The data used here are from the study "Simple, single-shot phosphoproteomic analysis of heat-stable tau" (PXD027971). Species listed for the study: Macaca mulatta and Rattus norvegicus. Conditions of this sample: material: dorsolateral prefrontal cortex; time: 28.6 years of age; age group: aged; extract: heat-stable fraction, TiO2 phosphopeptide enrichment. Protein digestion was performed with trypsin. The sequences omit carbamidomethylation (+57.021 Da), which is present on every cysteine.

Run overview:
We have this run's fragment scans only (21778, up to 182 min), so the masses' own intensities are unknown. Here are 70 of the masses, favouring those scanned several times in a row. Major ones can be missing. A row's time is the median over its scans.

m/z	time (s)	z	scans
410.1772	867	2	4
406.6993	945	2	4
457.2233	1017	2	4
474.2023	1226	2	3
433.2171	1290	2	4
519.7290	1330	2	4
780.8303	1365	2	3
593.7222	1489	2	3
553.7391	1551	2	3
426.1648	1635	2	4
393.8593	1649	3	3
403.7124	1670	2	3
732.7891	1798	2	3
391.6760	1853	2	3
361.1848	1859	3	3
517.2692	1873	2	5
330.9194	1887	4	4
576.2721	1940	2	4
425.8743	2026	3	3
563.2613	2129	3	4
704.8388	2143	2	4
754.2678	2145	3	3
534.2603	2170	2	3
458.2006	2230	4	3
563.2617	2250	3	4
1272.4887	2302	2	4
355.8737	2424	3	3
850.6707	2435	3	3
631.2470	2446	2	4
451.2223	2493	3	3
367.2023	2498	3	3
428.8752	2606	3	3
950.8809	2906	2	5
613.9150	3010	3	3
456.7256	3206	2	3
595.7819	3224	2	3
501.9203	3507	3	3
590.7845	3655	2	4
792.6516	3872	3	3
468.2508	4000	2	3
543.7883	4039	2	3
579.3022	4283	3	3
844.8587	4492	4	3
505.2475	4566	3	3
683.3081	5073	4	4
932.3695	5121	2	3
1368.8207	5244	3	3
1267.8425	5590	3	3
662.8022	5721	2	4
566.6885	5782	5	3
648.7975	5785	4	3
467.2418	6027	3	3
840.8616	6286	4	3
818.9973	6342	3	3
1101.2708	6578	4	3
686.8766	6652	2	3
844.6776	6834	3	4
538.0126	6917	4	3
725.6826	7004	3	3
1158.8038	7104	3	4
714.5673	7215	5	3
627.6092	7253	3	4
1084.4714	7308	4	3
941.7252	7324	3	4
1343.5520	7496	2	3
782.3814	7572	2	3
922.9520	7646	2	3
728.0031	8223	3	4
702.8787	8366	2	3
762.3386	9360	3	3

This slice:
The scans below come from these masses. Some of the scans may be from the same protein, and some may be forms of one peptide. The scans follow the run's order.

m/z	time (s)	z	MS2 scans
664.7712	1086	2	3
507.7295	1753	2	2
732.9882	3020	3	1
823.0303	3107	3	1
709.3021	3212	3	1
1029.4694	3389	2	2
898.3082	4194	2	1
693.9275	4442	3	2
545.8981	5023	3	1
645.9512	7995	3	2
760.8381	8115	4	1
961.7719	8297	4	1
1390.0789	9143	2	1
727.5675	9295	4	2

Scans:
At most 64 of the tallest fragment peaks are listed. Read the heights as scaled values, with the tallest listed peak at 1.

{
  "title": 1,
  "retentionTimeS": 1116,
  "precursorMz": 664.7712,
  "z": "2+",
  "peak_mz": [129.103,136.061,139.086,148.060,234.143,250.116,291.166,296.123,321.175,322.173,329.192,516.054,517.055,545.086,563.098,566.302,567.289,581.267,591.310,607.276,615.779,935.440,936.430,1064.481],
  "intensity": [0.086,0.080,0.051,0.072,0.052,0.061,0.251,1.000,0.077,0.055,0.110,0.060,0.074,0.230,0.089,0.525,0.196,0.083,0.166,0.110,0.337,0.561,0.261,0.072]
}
Best candidate: S[Phospho]PENTEGKDGSK
Probability: 99%
What each peak is:
129.103: y_1-H2O
234.143: y_2
291.166: y_3
296.123: b_3-H3PO4
581.267: y_11²⁺
591.310: y_6
615.779: p-H3PO4²⁺
935.440: y_9
1064.481: y_10

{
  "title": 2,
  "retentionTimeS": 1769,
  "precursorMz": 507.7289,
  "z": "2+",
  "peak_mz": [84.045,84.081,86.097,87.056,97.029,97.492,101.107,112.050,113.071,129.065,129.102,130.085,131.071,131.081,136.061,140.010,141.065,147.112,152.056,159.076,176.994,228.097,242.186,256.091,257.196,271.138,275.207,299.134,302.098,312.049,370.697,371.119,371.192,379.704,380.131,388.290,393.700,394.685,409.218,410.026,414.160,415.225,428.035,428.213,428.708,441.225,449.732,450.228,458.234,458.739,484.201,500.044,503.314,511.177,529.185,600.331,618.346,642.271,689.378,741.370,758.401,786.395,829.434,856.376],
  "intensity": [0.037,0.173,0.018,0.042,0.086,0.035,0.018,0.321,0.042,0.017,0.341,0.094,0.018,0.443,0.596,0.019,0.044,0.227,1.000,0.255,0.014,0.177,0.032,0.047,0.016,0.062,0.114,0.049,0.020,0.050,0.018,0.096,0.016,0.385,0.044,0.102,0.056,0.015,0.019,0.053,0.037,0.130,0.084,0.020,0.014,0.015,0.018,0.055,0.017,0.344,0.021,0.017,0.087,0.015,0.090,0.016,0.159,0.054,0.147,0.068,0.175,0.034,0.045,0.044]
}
Best candidate: SAS[Phospho]ADDIKK
Probability: 99%
What each peak is:
84.081: imm. K-NH3
86.097: imm. L/I
101.107: imm. K
129.102: y_1-H2O
130.085: y_1-NH3
131.081: a_2
141.065: b_2-H2O
147.112: y_1
159.076: b_2
228.097: b_3-H3PO4
242.186: internal IK
257.196: y_2-H2O
275.207: y_2
299.134: b_4-H3PO4
302.098: internal ADD
379.704: y_7-H3PO4²⁺
388.290: y_3
414.160: b_5-H3PO4
415.225: y_8-H3PO4²⁺
458.739: p-H3PO4²⁺
503.314: y_4
529.185: b_6-H3PO4
600.331: y_5-H2O
618.346: y_5
642.271: b_7-H3PO4
689.378: y_6
758.401: y_7-H3PO4
829.434: y_8-H3PO4
856.376: y_7

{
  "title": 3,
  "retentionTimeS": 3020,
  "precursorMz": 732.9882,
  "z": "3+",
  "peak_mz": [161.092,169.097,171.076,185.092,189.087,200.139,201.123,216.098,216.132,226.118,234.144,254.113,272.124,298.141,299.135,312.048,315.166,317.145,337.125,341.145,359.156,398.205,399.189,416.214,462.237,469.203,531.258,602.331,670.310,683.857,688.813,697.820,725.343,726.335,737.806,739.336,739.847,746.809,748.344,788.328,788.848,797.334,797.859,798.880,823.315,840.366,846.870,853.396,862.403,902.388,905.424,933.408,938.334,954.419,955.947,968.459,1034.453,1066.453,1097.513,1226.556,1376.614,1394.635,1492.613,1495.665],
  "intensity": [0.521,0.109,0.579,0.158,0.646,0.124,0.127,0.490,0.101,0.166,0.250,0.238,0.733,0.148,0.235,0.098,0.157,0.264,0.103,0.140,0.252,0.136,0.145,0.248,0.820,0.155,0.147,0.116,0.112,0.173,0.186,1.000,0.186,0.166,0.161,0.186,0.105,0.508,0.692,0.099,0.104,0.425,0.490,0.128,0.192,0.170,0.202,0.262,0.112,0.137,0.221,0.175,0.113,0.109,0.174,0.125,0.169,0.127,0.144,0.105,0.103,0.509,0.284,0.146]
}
Best candidate: STTSQVTPAEEKDGHS[Phospho]PMSK
Probability: 99%
What each peak is:
161.092: a_2
169.097: internal PA
171.076: b_2-H2O
189.087: b_2
201.123: internal VT
216.098: internal SQ
216.132: y_2-H2O
234.144: y_2
272.124: b_3-H2O
298.141: internal PAE
299.135: internal TSQ-H2O
315.166: internal SQV
317.145: internal TSQ
359.156: b_4-H2O
399.189: internal TPAE
416.214: internal TSQV
462.237: y_4
531.258: y_5-H3PO4
697.820: y_13-H3PO4²⁺
725.343: y_7-H3PO4
737.806: y_13-H2O²⁺
746.809: y_13²⁺
748.344: y_14-H3PO4²⁺
788.328: y_14-H2O²⁺
797.334: y_14²⁺
823.315: y_7
840.366: y_8-H3PO4
846.870: y_15²⁺
902.388: y_16-NH3²⁺
905.424: y_17-H3PO4²⁺
938.334: y_8
954.419: y_17²⁺
955.947: y_18-H3PO4²⁺
968.459: y_9-H3PO4
1097.513: y_10-H3PO4
1226.556: y_11-H3PO4
1394.635: y_13-H3PO4
1492.613: y_13

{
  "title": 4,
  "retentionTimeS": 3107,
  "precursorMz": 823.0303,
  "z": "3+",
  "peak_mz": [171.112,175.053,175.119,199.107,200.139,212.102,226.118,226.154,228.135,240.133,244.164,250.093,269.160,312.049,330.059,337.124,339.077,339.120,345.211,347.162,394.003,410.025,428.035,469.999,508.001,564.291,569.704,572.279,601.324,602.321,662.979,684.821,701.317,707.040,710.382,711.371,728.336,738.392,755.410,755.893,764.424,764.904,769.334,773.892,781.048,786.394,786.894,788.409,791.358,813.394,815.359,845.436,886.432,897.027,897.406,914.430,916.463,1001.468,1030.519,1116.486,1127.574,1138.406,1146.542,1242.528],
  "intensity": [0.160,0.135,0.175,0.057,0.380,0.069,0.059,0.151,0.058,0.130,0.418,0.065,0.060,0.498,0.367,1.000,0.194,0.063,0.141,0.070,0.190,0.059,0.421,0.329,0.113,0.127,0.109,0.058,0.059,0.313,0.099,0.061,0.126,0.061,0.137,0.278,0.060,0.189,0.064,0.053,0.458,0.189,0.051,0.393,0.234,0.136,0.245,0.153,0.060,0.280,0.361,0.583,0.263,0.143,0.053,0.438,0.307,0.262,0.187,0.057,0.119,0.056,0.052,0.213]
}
Best candidate: ANRTEENVSDGS[Phospho]PNAGSVEQTPK
Probability: 99%
What each peak is:
226.154: y_2-H2O
228.135: y_4-H2O²⁺
244.164: y_2
345.211: y_3
564.291: y_11²⁺
572.279: b_5
602.321: y_5
684.821: y_14-H3PO4²⁺
701.317: b_6
728.336: y_15-H3PO4²⁺
788.409: y_7
791.358: b_16-H3PO4²⁺
815.359: b_7
845.436: y_8
886.432: a_8
897.406: b_8-NH3
914.430: b_8
916.463: y_9
1001.468: b_9
1030.519: y_10
1116.486: b_10
1127.574: y_11
1242.528: b_12-H3PO4

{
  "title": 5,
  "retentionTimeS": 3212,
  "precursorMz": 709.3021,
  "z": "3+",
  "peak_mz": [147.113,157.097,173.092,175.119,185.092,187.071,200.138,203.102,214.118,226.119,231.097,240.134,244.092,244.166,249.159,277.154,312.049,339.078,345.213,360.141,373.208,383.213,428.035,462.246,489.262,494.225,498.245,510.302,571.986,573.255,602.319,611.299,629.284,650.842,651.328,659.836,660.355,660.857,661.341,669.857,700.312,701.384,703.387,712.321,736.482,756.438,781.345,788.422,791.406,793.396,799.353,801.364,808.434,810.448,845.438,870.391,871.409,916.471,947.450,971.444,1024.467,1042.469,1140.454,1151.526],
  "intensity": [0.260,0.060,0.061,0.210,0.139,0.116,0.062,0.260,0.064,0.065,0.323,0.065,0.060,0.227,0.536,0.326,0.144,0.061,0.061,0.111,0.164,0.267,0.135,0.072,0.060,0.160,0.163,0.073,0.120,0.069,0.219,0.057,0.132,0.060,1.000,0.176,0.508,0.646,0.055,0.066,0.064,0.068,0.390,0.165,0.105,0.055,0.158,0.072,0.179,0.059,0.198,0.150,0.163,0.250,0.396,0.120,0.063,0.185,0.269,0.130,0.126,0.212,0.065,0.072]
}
Compared with scan 4, this peptide measures about 341.18 Da lighter. The peaks in common include scan 4's y_2, y_3, y_5, y_7, y_8 and y_9. Shifted by that mass: scan 4's b_5 to 231.097 (b_2 here), b_6 to 360.141 (b_3 here), b_8 to 573.255 (b_5 here).
Best candidate: TEENVSDGS[Phospho]PNAGSVEQTPK
Probability: 90%
Could also be: TEENVS[Phospho]DGSPNAGSVEQTPK (prob. 5%)
What each peak is, assuming the first:
147.113: y_1
203.102: a_2
231.097: b_2
244.166: y_2
345.213: y_3
360.141: b_3
573.255: b_5
602.319: y_5
701.384: y_6
788.422: y_7
845.438: y_8
916.471: y_9

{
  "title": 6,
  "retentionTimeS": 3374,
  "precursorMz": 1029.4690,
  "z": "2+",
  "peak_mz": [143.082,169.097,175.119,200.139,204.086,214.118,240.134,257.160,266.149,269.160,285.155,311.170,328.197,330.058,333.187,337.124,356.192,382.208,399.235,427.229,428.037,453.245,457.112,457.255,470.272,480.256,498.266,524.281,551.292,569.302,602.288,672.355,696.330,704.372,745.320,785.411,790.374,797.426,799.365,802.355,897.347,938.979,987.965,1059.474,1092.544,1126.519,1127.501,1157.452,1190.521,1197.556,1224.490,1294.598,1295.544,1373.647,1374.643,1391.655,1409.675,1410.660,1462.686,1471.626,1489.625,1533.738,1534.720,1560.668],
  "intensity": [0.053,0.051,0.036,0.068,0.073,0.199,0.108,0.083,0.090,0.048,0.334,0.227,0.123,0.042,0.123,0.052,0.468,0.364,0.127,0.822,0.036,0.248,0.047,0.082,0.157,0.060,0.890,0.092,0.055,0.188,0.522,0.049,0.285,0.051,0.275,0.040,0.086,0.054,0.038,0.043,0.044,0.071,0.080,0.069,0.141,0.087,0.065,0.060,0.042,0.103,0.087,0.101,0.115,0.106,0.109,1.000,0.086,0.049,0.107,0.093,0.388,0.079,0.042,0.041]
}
Best candidate: AAAAAAAAPPAPTEGAS[Phospho]PGDSAR
Probability: 99%
What each peak is:
143.082: b_2
169.097: internal AP
175.119: y_1
214.118: b_3
240.134: internal AAP
257.160: a_4
266.149: internal APP
285.155: b_4
311.170: internal AAAP
328.197: a_5
333.187: y_3
356.192: b_5
399.235: a_6
427.229: b_6
470.272: a_7
480.256: b_7-H2O
498.266: b_7
551.292: b_8-H2O
569.302: b_8
602.288: y_6
696.330: y_15-H3PO4²⁺
745.320: y_15²⁺
799.365: y_9-H3PO4
897.347: y_9
1126.519: y_12-H3PO4
1197.556: y_13-H3PO4
1224.490: y_12
1294.598: y_14-H3PO4
1391.655: y_15-H3PO4
1462.686: y_16-H3PO4
1471.626: y_15-H2O
1489.625: y_15
1533.738: y_17-H3PO4
1560.668: y_16

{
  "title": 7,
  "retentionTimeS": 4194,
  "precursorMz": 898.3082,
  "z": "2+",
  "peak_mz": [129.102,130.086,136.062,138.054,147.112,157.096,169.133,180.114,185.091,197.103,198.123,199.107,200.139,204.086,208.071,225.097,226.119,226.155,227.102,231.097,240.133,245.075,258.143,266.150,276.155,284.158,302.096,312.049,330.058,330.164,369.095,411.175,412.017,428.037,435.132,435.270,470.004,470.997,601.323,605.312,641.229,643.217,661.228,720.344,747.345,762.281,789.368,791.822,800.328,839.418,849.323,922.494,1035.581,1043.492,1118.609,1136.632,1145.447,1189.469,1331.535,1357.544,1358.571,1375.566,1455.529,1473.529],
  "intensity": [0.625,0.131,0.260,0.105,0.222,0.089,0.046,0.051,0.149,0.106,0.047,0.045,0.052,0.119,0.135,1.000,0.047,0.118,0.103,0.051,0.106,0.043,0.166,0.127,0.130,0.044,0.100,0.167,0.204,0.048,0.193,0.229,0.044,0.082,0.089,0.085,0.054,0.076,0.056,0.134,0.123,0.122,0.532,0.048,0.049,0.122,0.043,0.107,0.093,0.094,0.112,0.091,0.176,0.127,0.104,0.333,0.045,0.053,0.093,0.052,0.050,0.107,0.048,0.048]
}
Best candidate: SHWDDS[Phospho]TS[Phospho]DSELEK
Probability: 55%
Could also be: SHWDDST[Phospho]S[Phospho]DSELEK (prob. 30%); SHWDDS[Phospho]T[Phospho]SDSELEK (prob. 10%)
What each peak is, assuming the first:
129.102: y_1-H2O
130.086: y_1-NH3
147.112: y_1
197.103: a_2
225.097: b_2
258.143: y_2-H2O
276.155: y_2
330.164: internal SEL
411.175: b_3
605.312: y_5
641.229: b_5
720.344: y_6
789.368: y_7-H3PO4
849.323: p-H3PO4²⁺
1473.529: y_12-H3PO4

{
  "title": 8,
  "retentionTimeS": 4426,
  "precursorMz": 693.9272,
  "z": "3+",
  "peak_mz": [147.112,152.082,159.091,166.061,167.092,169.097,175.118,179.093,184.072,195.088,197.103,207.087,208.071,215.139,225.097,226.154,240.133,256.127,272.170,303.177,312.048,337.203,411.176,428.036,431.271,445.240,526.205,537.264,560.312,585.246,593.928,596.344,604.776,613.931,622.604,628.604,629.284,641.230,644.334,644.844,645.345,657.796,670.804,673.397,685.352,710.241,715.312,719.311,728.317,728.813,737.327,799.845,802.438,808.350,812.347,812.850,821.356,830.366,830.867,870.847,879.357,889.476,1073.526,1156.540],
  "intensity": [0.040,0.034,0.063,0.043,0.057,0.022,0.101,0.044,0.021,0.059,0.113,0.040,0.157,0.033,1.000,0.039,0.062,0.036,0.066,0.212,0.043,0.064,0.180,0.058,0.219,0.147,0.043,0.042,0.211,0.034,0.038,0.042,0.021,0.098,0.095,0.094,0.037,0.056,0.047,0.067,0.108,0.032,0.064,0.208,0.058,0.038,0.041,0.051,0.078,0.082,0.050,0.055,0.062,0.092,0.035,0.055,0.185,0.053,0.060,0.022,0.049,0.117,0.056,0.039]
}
Best candidate: SHWDDS[Phospho]TS[Phospho]DSELEKGAR
Probability: 65%
Could also be: SHWDDST[Phospho]S[Phospho]DSELEKGAR (prob. 30%)
What each peak is, assuming the first:
159.091: imm. W
175.118: y_1
197.103: a_2
207.087: b_2-H2O
225.097: b_2
303.177: y_3
337.203: y_6²⁺
411.176: b_3
431.271: y_4
445.240: y_8²⁺
526.205: b_4
537.264: y_10-H3PO4²⁺
560.312: y_5
641.230: b_5
673.397: y_6
802.438: y_7
879.357: y_15-H3PO4²⁺
889.476: y_8
1073.526: y_10-H3PO4

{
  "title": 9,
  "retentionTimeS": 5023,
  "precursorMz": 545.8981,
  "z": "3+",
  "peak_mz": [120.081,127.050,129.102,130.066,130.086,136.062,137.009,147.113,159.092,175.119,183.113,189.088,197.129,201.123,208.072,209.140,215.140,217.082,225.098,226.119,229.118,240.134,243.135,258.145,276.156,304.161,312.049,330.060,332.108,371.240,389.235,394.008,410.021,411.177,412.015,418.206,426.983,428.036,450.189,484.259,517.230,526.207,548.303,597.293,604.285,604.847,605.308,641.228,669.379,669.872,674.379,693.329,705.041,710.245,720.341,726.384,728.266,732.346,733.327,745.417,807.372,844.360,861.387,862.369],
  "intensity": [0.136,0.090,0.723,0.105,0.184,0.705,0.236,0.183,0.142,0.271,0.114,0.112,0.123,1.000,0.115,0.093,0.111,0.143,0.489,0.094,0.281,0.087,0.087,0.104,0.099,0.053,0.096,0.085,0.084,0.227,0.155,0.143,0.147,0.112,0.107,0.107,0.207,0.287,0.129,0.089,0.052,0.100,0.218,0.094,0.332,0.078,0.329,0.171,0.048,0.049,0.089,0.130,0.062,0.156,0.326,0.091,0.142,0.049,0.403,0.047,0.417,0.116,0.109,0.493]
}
Best candidate: SHWDDSTSDSELEK
Probability: 99%
What each peak is:
129.102: y_1-H2O
130.066: y_2-NH3²⁺
130.086: y_1-NH3
147.113: y_1
159.092: imm. W
225.098: b_2
258.145: y_2-H2O
276.156: y_2
332.108: internal DSE
389.235: y_3
411.177: b_3
526.207: b_4
605.308: y_5
641.228: b_5
710.245: b_6-H2O
720.341: y_6
728.266: b_6
807.372: y_7

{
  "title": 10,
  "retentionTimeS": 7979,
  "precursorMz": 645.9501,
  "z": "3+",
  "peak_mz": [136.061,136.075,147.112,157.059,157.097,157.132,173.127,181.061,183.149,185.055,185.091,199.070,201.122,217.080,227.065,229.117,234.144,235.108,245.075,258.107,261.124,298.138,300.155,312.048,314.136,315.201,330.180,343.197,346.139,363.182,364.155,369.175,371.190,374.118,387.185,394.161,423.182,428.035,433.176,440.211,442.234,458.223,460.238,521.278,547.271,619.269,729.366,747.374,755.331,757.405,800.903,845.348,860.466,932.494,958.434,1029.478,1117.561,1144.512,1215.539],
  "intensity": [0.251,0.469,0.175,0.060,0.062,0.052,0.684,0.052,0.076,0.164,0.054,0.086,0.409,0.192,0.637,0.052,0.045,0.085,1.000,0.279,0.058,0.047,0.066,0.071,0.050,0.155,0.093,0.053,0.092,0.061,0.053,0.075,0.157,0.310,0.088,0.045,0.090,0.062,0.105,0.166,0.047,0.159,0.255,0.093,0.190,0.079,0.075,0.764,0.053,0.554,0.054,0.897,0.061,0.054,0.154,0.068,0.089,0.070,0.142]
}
Best candidate: [Acetyl]-SDEFSLADALPEHS[Phospho]PAK
Probability: 99%
What each peak is:
147.112: y_1
201.122: y_2-NH3
217.080: a_2
227.065: b_2-H2O
235.108: internal FS
245.075: b_2
258.107: internal ADA
300.155: internal LAD
315.201: y_3
371.190: internal LADA
374.118: b_3
387.185: internal SLAD
423.182: y_7²⁺
521.278: y_5-H3PO4
619.269: y_5
747.374: y_7-H3PO4
845.348: y_7
860.466: y_8-H3PO4
958.434: y_8
1029.478: y_9
1117.561: y_11-H3PO4
1144.512: y_10
1215.539: y_11

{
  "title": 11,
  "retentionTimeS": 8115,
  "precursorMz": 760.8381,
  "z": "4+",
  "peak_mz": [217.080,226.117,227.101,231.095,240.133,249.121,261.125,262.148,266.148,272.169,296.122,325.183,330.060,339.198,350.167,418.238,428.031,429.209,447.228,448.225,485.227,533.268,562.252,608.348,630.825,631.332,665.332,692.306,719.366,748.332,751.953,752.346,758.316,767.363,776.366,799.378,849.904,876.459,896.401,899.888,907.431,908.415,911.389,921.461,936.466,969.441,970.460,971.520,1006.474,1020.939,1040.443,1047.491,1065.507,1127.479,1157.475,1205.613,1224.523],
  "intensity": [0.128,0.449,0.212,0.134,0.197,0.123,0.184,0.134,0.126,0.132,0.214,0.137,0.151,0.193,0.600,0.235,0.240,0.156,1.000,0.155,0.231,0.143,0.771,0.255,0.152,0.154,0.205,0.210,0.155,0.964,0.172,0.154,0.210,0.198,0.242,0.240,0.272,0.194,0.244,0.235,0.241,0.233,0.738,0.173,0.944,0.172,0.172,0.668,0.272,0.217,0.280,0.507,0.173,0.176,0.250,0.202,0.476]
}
Best candidate: GS[Phospho]HSLNDLLDRPGNSTAPSEYWDGQSR as its M+1 isotope
Probability: 45%
Could also be: GSHS[Phospho]LNDLLDRPGNSTAPSEYWDGQSR as its M+1 isotope (prob. 35%)
What each peak is, assuming the first:
262.148: y_2
447.228: y_4
562.252: y_5
748.332: y_6
899.888: b_17-NH3²⁺
908.415: b_17²⁺
911.389: y_7
1040.443: y_8
1127.479: y_9
1224.523: y_10

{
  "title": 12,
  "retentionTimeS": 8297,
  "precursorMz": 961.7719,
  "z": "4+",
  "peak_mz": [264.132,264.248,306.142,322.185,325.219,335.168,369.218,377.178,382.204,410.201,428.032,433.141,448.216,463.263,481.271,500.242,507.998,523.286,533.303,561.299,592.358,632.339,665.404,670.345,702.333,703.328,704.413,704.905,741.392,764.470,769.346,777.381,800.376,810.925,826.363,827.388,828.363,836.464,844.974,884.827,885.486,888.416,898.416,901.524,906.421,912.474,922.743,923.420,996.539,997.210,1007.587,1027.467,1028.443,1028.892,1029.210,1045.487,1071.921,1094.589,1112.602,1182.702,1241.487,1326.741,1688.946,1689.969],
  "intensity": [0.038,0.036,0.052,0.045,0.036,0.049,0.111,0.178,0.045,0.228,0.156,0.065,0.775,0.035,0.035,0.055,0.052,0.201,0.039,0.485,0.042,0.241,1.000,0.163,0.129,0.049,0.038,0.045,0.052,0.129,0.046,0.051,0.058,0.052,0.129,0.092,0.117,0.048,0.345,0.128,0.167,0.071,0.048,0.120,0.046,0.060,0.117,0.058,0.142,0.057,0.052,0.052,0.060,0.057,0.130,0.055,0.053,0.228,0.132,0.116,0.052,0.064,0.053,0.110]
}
Best candidate: [Gln->pyro-Glu]-QPPAALAKPPGTPPSLGTS[Phospho]PVKPPSPGAPALHVPAKPPR
Probability: 65%
Could also be: [Gln->pyro-Glu]-QPPAALAKPPGTPPS[Phospho]LGTSPVKPPSPGAPALHVPAKPPR (prob. 10%); [Gln->pyro-Glu]-QPPAALAKPPGTPPSLGT[Phospho]SPVKPPSPGAPALHVPAKPPR (prob. 5%); [Gln->pyro-Glu]-QPPAALAKPPGT[Phospho]PPSLGTSPVKPPSPGAPALHVPAKPPR (prob. 5%)
What each peak is, assuming the first:
306.142: b_3
322.185: internal ALH
325.219: internal PVK
369.218: y_3
377.178: b_4
410.201: internal PSPGA
448.216: b_5
533.303: a_6
561.299: b_6
632.339: b_7
665.404: y_6
704.413: y_14²⁺
764.470: y_7
836.464: y_17-NH3²⁺
844.974: y_17²⁺
885.486: y_36⁴⁺
901.524: y_8
996.539: y_30³⁺
1028.892: y_31³⁺
1094.589: b_12-H2O
1112.602: b_12
1182.702: y_11
1688.946: y_17

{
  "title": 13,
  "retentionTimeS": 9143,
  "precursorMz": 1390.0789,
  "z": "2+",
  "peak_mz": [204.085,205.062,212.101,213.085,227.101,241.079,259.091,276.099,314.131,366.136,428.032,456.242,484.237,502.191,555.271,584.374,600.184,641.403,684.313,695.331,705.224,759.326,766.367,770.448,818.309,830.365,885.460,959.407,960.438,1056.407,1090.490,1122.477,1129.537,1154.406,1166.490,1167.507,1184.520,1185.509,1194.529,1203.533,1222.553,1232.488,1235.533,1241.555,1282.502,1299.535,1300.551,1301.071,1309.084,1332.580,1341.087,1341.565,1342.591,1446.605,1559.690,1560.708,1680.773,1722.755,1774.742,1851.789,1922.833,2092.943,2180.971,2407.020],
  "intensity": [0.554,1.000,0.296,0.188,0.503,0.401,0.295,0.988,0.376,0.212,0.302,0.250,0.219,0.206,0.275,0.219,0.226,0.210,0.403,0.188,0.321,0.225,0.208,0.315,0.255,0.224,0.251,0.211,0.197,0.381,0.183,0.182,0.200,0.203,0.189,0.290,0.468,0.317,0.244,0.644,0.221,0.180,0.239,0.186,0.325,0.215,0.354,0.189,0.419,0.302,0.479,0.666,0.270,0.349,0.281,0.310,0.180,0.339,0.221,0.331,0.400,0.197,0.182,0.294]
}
Best candidate: M[Oxidation]GAPESGLAEYLFDKHTLGDS[Phospho]DNES
Probability: 60%
Could also be: M[Oxidation]GAPESGLAEYLFDKHTLGDSDNES[Phospho] (prob. 25%); M[Oxidation]GAPESGLAEYLFDKHT[Phospho]LGDSDNES (prob. 10%)
What each peak is, assuming the first:
205.062: b_2
212.101: b_3-CH4SO
227.101: internal PE
276.099: b_3
314.131: internal PES
484.237: internal PESGL
502.191: b_5
555.271: internal PESGLA
695.331: b_8-CH4SO
705.224: y_7-H3PO4
759.326: b_8
766.367: b_9-CH4SO
818.309: y_8-H3PO4
830.365: b_9
959.407: b_10
1056.407: y_10-H3PO4
1090.490: y_20-H3PO4²⁺
1122.477: b_11
1154.406: y_10
1184.520: y_11-H3PO4
1203.533: y_22-H3PO4²⁺
1235.533: b_12
1282.502: y_11
1299.535: y_12-H3PO4
1341.087: p-H3PO4²⁺
1446.605: y_13-H3PO4
1559.690: y_14-H3PO4
1722.755: y_15-H3PO4
1851.789: y_16-H3PO4
1922.833: y_17-H3PO4
2092.943: y_19-H3PO4
2407.020: y_21

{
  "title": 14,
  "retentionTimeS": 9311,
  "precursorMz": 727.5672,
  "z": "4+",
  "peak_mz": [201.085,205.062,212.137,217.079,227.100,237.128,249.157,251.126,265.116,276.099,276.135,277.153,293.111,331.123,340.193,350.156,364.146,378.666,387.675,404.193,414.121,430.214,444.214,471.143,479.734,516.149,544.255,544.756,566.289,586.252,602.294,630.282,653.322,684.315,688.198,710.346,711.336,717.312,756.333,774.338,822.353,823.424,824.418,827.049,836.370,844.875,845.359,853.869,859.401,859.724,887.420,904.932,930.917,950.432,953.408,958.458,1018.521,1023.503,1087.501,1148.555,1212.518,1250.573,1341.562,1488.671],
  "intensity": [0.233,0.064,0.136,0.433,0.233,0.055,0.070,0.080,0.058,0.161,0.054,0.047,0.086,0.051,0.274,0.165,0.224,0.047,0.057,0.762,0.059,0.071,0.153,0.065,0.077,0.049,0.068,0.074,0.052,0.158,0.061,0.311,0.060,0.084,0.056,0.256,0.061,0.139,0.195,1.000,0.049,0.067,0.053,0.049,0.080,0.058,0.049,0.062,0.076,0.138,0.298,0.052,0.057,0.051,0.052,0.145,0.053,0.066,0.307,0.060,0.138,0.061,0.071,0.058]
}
Best candidate: KM[Oxidation]GAPESGLAEYLFDKHTLGDSDNES[Phospho]
Probability: 30%
Could also be: KM[Oxidation]GAPESGLAEYLFDKHT[Phospho]LGDSDNES (prob. 30%); KM[Oxidation]GAPESGLAEYLFDKHTLGDS[Phospho]DNES (prob. 25%)
What each peak is, assuming the first:
201.085: internal AE
205.062: internal M[Oxidation]G
212.137: b_2-CH4SO
217.079: y_2-H3PO4
227.100: internal PE
249.157: internal YL-CO
251.126: b_5²⁺
265.116: internal EY-CO
276.099: internal M[Oxidation]GA
276.135: b_2
277.153: internal YL
293.111: internal EY
331.123: y_3-H3PO4
340.193: b_4-CH4SO
350.156: b_7-H2O²⁺
364.146: internal AEY
378.666: b_8-H2O²⁺
387.675: b_8²⁺
404.193: b_4
444.214: b_9²⁺
479.734: b_10²⁺
544.255: b_11²⁺
544.756: b_11²⁺ 13C
566.289: b_6-CH4SO
602.294: a_6
630.282: b_6
653.322: b_7-CH4SO
710.346: b_8-CH4SO
717.312: b_7
756.333: b_8-H2O
774.338: b_8
823.424: b_9-CH4SO
827.049: b_23³⁺
887.420: b_9
958.458: b_10
1023.503: b_11-CH4SO
1087.501: b_11
1250.573: b_12

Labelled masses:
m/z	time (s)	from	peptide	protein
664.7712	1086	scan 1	S[Phospho]PENTEGKDGSK	HMGN3
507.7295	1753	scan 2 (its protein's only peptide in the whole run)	SAS[Phospho]ADDIKK	DNAJB2 (rests on one peptide)
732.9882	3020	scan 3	STTSQVTPAEEKDGHS[Phospho]PMSK	Microtubule associated protein 1A (G7MX09)
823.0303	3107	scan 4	ANRTEENVSDGS[Phospho]PNAGSVEQTPK	CDKN1B
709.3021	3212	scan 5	TEENVSDGS[Phospho]PNAGSVEQTPK (site uncertain)	CDKN1B
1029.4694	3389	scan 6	AAAAAAAAPPAPTEGAS[Phospho]PGDSAR	CASKIN1
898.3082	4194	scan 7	SHWDDS[Phospho]TS[Phospho]DSELEK (site uncertain)	Microtubule associated protein 1A (G7MX09)
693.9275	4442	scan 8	SHWDDS[Phospho]TS[Phospho]DSELEKGAR (site uncertain)	Microtubule associated protein 1A (G7MX09)
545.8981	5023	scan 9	SHWDDSTSDSELEK	Microtubule associated protein 1A (G7MX09)
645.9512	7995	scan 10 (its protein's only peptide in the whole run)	[Acetyl]-SDEFSLADALPEHS[Phospho]PAK	MAPK1IP1L (rests on one peptide)
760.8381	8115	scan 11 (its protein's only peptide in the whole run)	GS[Phospho]HSLNDLLDRPGNSTAPSEYWDGQSR as its M+1 isotope (only a guess)	BAIAP2L2, if the peptide is right (rests on one peptide)
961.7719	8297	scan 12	[Gln->pyro-Glu]-QPPAALAKPPGTPPSLGTS[Phospho]PVKPPSPGAPALHVPAKPPR (site uncertain)	CASKIN1
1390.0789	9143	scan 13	M[Oxidation]GAPESGLAEYLFDKHTLGDS[Phospho]DNES (site uncertain)	Ferritin (F7F2L7)
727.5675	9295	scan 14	KM[Oxidation]GAPESGLAEYLFDKHTLGDSDNES[Phospho] (site uncertain)	Ferritin (F7F2L7)

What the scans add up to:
- Scans 3, 7, 8 and 9: 3 peptides of Microtubule associated protein 1A (EGK_17426, G7MX09). These scans cover residues 2380-2396 and 2838-2857 of its 2992 residues.
- Scans 4 and 5: 2 peptides of Cyclin-dependent kinase inhibitor 1B (CDKN1B, A0A1D5RC88). These scans cover residues 167-189 of its 198 residues.
- Scans 6 and 12: 2 peptides of Caskin-1 (CASKIN1, F6QHA2). These scans cover residues 1306-1367 of its 1428 residues.
- Scans 13 and 14: 2 peptides of Ferritin (LOC699053, F7F2L7). These scans cover residues 158-183 of its 183 residues.